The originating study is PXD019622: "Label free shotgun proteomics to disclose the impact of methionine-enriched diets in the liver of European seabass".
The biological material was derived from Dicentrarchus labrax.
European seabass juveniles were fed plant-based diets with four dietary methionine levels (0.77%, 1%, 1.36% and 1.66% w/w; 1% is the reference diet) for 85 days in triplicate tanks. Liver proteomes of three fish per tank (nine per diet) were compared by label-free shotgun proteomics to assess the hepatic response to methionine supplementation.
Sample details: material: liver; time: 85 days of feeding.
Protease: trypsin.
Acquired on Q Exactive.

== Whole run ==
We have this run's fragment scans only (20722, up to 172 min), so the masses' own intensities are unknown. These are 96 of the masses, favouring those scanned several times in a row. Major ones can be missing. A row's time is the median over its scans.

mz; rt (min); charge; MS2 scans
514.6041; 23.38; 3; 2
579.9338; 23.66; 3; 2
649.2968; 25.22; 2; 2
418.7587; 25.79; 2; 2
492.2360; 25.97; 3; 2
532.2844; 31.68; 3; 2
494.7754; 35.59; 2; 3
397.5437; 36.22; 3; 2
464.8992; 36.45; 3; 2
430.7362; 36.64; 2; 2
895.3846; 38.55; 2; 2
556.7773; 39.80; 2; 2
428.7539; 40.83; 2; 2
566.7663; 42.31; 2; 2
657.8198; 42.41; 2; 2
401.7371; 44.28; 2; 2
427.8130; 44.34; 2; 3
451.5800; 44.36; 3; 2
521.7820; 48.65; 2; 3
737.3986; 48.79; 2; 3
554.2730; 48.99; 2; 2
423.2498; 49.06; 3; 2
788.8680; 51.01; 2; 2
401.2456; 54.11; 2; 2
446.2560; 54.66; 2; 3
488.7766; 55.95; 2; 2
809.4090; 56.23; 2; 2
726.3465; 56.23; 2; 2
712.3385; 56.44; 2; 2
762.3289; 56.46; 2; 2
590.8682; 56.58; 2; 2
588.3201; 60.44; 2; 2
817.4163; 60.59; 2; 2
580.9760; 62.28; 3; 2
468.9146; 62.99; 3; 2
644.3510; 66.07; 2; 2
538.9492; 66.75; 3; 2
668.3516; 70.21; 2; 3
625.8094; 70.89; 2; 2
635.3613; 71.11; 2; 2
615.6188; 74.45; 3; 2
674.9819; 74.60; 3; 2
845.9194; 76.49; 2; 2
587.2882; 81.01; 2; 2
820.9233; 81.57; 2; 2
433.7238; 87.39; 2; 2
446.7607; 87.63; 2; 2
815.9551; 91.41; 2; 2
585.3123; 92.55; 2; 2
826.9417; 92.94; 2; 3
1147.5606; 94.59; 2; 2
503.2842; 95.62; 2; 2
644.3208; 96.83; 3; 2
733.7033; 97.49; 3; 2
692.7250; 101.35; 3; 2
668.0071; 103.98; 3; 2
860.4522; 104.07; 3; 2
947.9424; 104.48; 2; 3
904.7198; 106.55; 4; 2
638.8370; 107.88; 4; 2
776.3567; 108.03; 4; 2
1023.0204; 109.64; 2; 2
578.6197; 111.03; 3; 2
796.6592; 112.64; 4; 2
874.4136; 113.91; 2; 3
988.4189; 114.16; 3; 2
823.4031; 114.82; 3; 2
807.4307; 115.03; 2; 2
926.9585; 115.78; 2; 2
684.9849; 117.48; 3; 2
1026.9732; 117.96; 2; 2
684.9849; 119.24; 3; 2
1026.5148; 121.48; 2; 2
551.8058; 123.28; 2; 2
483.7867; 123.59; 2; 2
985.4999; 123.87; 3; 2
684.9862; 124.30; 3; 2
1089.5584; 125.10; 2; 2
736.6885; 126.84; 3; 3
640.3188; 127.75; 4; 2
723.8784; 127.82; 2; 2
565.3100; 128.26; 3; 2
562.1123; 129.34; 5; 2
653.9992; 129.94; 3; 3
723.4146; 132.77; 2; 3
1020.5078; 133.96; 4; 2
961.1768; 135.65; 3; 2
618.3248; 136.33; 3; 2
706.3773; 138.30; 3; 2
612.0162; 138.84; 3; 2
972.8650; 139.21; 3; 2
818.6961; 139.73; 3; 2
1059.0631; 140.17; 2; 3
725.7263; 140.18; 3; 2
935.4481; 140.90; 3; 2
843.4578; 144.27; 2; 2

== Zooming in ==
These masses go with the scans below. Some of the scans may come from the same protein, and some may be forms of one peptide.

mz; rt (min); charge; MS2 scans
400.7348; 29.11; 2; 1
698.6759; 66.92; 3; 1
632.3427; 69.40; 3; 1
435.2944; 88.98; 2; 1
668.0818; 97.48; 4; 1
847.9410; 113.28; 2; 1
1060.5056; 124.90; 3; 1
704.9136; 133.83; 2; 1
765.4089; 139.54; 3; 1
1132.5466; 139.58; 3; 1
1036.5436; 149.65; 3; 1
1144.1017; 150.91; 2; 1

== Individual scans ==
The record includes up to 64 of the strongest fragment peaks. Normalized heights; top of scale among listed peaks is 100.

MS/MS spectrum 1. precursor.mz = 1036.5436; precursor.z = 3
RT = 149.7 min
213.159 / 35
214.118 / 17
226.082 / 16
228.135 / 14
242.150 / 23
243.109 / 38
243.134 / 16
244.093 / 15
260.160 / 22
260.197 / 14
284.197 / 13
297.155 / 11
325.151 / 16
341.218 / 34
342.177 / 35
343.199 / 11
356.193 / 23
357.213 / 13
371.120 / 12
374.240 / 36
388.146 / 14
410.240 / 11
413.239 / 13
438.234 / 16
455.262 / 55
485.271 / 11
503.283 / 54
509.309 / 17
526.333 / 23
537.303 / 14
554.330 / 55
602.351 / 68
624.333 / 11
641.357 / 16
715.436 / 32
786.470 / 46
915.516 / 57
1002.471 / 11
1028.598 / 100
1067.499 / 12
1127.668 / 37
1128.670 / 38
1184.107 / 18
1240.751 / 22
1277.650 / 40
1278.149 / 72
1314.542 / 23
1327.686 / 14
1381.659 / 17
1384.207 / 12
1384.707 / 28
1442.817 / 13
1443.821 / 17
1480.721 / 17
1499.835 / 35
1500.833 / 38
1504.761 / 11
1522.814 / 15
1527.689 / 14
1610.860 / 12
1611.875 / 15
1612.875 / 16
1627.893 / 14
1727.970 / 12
Peak labels: -
Candidate sequences: no confident match

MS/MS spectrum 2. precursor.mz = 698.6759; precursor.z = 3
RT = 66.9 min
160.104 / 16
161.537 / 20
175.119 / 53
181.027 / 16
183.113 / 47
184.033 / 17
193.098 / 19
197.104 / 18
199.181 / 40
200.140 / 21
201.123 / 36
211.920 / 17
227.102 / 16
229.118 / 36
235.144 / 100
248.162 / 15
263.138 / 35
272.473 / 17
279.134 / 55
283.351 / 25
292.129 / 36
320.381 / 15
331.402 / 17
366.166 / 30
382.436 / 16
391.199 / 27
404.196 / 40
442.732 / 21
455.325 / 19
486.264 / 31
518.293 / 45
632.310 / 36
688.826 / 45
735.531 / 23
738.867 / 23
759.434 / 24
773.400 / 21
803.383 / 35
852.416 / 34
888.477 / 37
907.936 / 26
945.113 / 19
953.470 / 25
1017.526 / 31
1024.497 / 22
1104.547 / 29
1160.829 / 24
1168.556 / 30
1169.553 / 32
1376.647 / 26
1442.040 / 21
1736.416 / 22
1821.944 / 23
Peak labels: y1 +R = 175.119; y4 +TEL = 518.293; y6 +QL = 759.434; y7 +E = 888.477; y8 +E = 1017.526; y9 +S = 1104.547; b4 = 486.264; y12-NH3 = 1376.647; y12-NH3^2 = 688.826
Candidate sequences:
1. RLTDQSASMSEEQLTELR (90%)

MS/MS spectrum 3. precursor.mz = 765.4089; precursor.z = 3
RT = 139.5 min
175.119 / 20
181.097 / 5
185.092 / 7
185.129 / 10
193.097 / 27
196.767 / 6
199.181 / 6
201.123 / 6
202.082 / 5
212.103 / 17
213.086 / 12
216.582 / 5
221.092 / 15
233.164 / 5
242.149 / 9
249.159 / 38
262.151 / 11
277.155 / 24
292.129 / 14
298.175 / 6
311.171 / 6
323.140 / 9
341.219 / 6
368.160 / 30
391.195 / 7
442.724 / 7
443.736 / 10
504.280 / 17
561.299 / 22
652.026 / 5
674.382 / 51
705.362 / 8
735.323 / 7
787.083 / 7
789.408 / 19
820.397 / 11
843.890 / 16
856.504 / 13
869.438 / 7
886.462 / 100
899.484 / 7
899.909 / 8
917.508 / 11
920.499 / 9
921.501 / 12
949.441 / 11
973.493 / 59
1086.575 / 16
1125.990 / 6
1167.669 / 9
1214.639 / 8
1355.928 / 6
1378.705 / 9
Peak labels: y1 +R = 175.119; y2 +S = 262.151; y3 +E = 391.195; y5 +GL = 561.299; y6 +L = 674.382; y7 +D = 789.408; y8 +P = 886.462; y8^2 = 443.736; y9 +S = 973.493; y10 +L = 1086.575; y11 +Q = 1214.639; b2 +LY = 277.155; b5 +VGA = 504.280; b9 = 917.508; y8-NH3 = 869.438; a2 = 249.159; SP internal = 185.092; SL internal = 201.123; NS internal = 202.082; PD internal = 213.086; QL internal = 242.149; YQ internal = 292.129; LSP internal = 298.175
Candidate sequences:
1. LYVGAVNSLYQLSPDLGLESR (99%)

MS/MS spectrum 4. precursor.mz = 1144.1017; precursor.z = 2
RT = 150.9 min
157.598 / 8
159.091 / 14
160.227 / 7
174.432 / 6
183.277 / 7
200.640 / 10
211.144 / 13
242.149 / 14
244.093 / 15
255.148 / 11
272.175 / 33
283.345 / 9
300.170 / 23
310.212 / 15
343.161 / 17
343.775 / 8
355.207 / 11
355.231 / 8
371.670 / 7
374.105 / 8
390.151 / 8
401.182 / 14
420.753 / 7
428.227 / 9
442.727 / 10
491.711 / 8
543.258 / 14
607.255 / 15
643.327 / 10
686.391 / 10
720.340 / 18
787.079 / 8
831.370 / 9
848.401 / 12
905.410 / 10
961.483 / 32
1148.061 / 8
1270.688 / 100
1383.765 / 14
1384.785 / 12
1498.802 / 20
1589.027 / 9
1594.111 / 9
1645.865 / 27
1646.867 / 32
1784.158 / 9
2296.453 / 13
Peak labels: y5 = 607.255; y6 +L = 720.340; y7 +Q = 848.401; y8 +I = 961.483; y11 +PLV = 1270.688; y12 +I = 1383.765; y13 +D = 1498.802; y14 +F = 1645.865; b2 +WL = 300.170; b3 +Q = 428.227; b4 +D = 543.258; y7-NH3 = 831.370; a2 = 272.175; IP internal = 211.144; LQ internal = 242.149; QD internal = 244.093; PLV internal = 310.212; QDV internal = 343.161; IQL internal = 355.231; Imm-W = 159.091; y14 M+1 = 1646.867
Candidate sequences:
1. WLQDVFDIPLVIQLTDDEK (99%)

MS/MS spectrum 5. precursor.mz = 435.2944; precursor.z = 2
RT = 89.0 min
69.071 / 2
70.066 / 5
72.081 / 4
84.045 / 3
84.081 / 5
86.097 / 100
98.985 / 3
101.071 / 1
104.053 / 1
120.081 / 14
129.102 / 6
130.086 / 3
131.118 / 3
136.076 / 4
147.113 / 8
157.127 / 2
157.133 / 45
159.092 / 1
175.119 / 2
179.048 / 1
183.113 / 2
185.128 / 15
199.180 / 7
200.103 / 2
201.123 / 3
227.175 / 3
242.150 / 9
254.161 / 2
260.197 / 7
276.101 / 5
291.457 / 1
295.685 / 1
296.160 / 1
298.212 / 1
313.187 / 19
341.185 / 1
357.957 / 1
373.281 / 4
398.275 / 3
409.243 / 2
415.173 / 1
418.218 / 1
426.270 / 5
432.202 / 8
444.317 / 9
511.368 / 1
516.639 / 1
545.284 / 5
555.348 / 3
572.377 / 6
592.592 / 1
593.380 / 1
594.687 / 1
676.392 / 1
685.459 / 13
Peak labels: y1 +K = 147.113; y2 +L = 260.197; y4 +LA = 444.317; y5 +Q = 572.377; y6 +L = 685.459; b2 +LA = 185.128; b3 +L = 298.212; b4 +Q = 426.270; y1-H2O = 129.102; y1-NH3 = 130.086; y5-NH3 = 555.348; b4-NH3 = 409.243; a2 = 157.133; a4 = 398.275; LQ internal = 242.150; ALQ internal = 313.187; Imm-Q-NH3 = 84.045; Imm-K-NH3 = 84.081; Imm-L/I = 86.097; Imm-Q = 101.071
Candidate sequences:
1. LALQLALK (98%)

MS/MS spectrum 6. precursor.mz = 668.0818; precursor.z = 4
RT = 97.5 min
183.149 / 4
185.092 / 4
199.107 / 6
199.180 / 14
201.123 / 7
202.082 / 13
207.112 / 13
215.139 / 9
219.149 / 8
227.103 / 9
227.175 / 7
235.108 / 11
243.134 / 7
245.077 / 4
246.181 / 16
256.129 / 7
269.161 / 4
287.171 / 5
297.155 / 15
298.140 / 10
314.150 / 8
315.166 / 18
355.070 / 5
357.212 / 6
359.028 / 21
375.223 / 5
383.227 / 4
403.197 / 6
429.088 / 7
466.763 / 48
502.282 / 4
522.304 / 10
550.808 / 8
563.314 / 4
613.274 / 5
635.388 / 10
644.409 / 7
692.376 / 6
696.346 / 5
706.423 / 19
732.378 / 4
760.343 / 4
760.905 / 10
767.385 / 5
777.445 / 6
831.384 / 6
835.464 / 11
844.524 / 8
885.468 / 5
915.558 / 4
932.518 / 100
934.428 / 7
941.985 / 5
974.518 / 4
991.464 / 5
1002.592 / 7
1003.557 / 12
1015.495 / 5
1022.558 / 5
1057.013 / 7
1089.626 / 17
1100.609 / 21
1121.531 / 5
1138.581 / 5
Peak labels: y2 +VK = 246.181; y3 +E = 375.223; y6 +EID = 732.378; y9 +PAD = 1015.495; y12^2 +LVR = 692.376; y13^2 +H = 760.905; y16^2 +NTF = 941.985; y18^2 +DD = 1057.013; y19^2 +E = 1121.531; b2 +NS = 202.082; b3 +L = 315.166; y3-H2O = 357.212; b3-H2O = 297.155; b3-NH3 = 298.140; a3 = 287.171
Candidate sequences:
1. NSLLEDDNTFHLVRPADEIDEVK (99%)
Apparently also in the isolation window: VFSSASLSLVAVR/2 at m/z 668.38, with y6 = 644.409; y8 = 844.524; y9 = 915.558; y10 = 1002.592; y11 = 1089.626

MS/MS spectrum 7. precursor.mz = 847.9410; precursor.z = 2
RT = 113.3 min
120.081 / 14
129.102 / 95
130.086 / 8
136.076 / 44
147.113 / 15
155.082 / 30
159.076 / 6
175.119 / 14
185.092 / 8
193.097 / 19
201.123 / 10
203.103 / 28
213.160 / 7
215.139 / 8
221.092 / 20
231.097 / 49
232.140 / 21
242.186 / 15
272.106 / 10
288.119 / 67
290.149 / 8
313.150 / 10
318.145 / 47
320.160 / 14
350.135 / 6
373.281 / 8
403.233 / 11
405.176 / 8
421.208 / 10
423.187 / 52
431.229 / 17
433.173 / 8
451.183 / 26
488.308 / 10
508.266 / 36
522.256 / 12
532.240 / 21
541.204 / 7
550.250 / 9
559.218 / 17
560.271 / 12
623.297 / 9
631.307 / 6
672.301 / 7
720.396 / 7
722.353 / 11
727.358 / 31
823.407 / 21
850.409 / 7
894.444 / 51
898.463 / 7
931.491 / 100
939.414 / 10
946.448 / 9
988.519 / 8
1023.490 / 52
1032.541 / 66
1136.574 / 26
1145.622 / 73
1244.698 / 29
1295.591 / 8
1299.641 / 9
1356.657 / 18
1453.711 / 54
Peak labels: y1 +K = 147.113; y3 +LL = 373.281; y4 +D = 488.308; y6 +TM = 720.396; y8 +PN = 931.491; y9 +T = 1032.541; y10 +I = 1145.622; y11 +V = 1244.698; b2 +TE = 231.097; b3 +G = 288.119; b4 +Y = 451.183; b5 +V = 550.250; y1-H2O = 129.102; y1-NH3 = 130.086; y2-H2O = 242.186; b4-H2O = 433.173; b5-H2O = 532.240; a2 = 203.103; a4 = 423.187; a5 = 522.256; GY-CO internal = 193.097; VI internal = 213.160; IT internal = 215.139; GY internal = 221.092; TPN internal = 313.150; GYV internal = 320.160; EGY internal = 350.135; PNTMD internal = 559.218; PNTMDL internal = 672.301; Imm-Y = 136.076
Candidate sequences:
1. TEGYVITPNTMDLLK (99%)

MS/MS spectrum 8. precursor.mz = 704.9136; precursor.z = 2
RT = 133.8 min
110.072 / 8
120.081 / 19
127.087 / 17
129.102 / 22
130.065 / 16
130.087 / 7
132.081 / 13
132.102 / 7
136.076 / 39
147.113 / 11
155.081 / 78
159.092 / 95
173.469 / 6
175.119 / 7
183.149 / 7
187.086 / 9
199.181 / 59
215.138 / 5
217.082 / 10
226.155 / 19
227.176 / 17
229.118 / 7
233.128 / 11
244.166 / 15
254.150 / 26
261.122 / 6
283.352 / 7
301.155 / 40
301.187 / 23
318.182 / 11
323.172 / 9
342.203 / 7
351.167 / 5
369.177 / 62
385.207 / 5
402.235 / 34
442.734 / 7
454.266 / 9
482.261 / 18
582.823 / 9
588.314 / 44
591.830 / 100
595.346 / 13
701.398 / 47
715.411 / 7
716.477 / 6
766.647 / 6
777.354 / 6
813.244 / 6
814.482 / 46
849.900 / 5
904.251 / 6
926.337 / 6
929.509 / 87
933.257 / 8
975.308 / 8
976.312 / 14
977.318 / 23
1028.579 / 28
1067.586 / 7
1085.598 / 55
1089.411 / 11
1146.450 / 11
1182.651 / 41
Peak labels: y1 +K = 147.113; y2 +P = 244.166; y3 +G = 301.187; y4 +T = 402.235; y5 +W = 588.314; y6 +L = 701.398; y7 +I = 814.482; y8 +D = 929.509; y9 +V = 1028.579; y10 +G = 1085.598; y11 +P = 1182.651; y11^2 = 591.830; b2 +LL = 227.176; b6 = 595.346; y1-H2O = 129.102; y1-NH3 = 130.087; y2-H2O = 226.155; y4-NH3 = 385.207; y10-H2O = 1067.586; y11-H2O^2 = 582.823; a2 = 199.181; PG-CO internal = 127.087; PG internal = 155.081; DI internal = 229.118; PGV internal = 254.150; DIL internal = 342.203; PGVD internal = 369.177; PGVDI internal = 482.261; Imm-W = 159.092
Candidate sequences:
1. LLPGVDILWTGPK (99%)

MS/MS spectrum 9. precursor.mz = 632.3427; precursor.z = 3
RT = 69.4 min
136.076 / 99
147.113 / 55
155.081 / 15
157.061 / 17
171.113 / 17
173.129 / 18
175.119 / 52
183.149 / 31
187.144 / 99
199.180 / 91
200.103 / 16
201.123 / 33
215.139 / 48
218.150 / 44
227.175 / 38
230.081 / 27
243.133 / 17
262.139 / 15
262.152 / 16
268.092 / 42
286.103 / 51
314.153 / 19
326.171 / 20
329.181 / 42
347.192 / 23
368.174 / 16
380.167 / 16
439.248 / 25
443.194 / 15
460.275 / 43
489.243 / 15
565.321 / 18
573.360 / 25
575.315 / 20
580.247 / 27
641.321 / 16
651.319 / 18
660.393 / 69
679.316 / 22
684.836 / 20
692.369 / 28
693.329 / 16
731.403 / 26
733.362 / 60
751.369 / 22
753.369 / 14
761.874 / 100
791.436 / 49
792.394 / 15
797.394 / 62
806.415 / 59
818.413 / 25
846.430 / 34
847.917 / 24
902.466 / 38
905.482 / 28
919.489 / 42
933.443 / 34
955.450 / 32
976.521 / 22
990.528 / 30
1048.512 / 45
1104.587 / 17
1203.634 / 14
Peak labels: y1 +K = 147.113; y2 +A = 218.150; y3 +E = 347.192; y4 +I = 460.275; y5 +L = 573.360; y6 +S = 660.393; y7 +M = 791.436; y8 +Q = 919.489; y9 +A = 990.528; y11 +NV = 1203.634; b2 +IL = 227.175; b6 = 692.369; b7 +N = 806.415; b8 +V = 905.482; b9 +A = 976.521; b10 +Q = 1104.587; y2-NH3 = 201.123; y3-H2O = 329.181; y8-NH3 = 902.466; a2 = 199.180; VA internal = 171.113; AQ internal = 200.103; LE-CO internal = 215.139; LE internal = 243.133; HQN internal = 380.167
Candidate sequences:
1. ILEAHQNVAQMSLIEAK (99%)

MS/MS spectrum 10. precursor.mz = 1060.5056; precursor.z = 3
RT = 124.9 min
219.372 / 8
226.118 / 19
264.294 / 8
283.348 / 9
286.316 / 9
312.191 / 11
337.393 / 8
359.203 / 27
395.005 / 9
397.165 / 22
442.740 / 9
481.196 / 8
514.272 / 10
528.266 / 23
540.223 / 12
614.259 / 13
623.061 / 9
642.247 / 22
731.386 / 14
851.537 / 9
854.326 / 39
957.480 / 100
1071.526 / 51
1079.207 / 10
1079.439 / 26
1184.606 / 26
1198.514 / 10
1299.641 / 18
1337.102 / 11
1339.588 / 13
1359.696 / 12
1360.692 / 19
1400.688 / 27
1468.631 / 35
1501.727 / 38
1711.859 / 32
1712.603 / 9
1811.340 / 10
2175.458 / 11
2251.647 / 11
Peak labels: y3 +SPR = 359.203; y6 +C[Carbamidomethyl]LV = 731.386; y8 +PE = 957.480; y9 +N = 1071.526; y10 +I = 1184.606; y11 +D = 1299.641; y12 +T = 1400.688; y13 +T = 1501.727; y15 +PI = 1711.859; b3 +MQH = 397.165; b5 +MN = 642.247; b7 +PD = 854.326; b9 +PQ = 1079.439; b9^2 = 540.223; b11 +FI = 1339.588; b12 +E = 1468.631; PQ internal = 226.118; PIT internal = 312.191; PITTD internal = 528.266
Candidate sequences:
1. MQHMNPDPQFIEPITTDINPEC[Carbamidomethyl]LVSPR (99%)

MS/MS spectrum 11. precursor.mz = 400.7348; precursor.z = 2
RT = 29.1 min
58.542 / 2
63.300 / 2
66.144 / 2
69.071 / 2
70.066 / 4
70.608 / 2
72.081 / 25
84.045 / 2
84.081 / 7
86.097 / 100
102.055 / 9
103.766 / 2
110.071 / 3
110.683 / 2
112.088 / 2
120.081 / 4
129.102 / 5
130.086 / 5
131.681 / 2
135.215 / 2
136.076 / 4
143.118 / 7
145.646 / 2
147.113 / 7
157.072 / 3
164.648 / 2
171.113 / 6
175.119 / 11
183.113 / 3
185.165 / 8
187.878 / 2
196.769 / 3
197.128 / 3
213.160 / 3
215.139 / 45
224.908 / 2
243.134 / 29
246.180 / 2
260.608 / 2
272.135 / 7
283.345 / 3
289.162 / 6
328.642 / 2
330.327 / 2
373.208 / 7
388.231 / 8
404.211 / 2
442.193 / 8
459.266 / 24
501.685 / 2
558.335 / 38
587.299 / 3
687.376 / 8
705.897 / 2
Peak labels: y1 +R = 175.119; y2 +N = 289.162; y3 +V = 388.231; y4 +A = 459.266; y5 +V = 558.335; y6 +E = 687.376; b2 +LE = 243.134; y2-NH3 = 272.135; a2 = 215.139; VA-CO internal = 143.118; VA internal = 171.113; Imm-V = 72.081; Imm-E-H2O = 84.045; Imm-L/I = 86.097; Imm-E = 102.055; Imm-R-NH3 = 112.088
Candidate sequences:
1. LEVAVNR (99%)

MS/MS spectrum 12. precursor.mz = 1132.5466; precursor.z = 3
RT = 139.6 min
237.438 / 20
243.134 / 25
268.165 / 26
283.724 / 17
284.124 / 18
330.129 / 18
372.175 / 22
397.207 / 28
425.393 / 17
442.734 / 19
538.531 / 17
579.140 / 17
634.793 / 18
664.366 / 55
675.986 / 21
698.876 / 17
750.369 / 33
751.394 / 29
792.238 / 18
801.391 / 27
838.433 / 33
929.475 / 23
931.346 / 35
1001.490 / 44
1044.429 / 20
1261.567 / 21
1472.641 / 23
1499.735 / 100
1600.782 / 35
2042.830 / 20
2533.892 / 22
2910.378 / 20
Peak labels: y3 +YSK = 397.207; y6 +PGL = 664.366; y7 +S = 751.394; y8 +S = 838.433; y9 +Y = 1001.490; y15 = 1499.735; y15^2 = 750.369; y16 +T = 1600.782; b2 +LE = 243.134; b3 +E = 372.175; b8 = 931.346; b9 +L = 1044.429; b13 = 1472.641; GPL internal = 268.165; EGP internal = 284.124; EEA internal = 330.129
Candidate sequences:
1. LEEAEEDDLELEGPLLTPGSGSIYSSPGLYSK (90%)

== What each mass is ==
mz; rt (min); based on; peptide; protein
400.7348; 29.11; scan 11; LEVAVNR; cap1
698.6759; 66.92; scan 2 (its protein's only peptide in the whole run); RLTDQSASMSEEQLTELR; spats2 (rests on one peptide)
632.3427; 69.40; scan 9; ILEAHQNVAQMSLIEAK; fermt2
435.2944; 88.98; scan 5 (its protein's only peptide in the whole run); LALQLALK; Obscurin (A0A8C4IVH4) (rests on one peptide)
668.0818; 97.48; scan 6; NSLLEDDNTFHLVRPADEIDEVK; Plexin b2a, tandem duplicate 1 (A0A8C4EG40)
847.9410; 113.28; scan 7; TEGYVITPNTMDLLK; Glutamine--tRNA ligase (A0A8C4GPJ8)
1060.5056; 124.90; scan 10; MQHMNPDPQFIEPITTDINPEC[Carbamidomethyl]LVSPR; fermt2
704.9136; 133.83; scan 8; LLPGVDILWTGPK; ogal
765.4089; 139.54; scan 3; LYVGAVNSLYQLSPDLGLESR; Plexin b2a, tandem duplicate 1 (A0A8C4EG40)
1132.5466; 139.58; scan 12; LEEAEEDDLELEGPLLTPGSGSIYSSPGLYSK; fermt2
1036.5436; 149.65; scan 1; no label; -
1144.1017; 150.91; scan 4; WLQDVFDIPLVIQLTDDEK; wars1

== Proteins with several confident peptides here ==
- Scans 3 and 6: 2 peptides of Plexin b2a, tandem duplicate 1 (LOC127358667, A0A8C4EG40). These scans cover residues 47-67 and 1607-1629 of its 1865 residues.
- Scans 9, 10 and 12: 3 peptides of PH domain-containing protein (fermt2, A0A8C4EDD3). These scans cover residues 209-240, 551-577 and 598-614 of its 739 residues.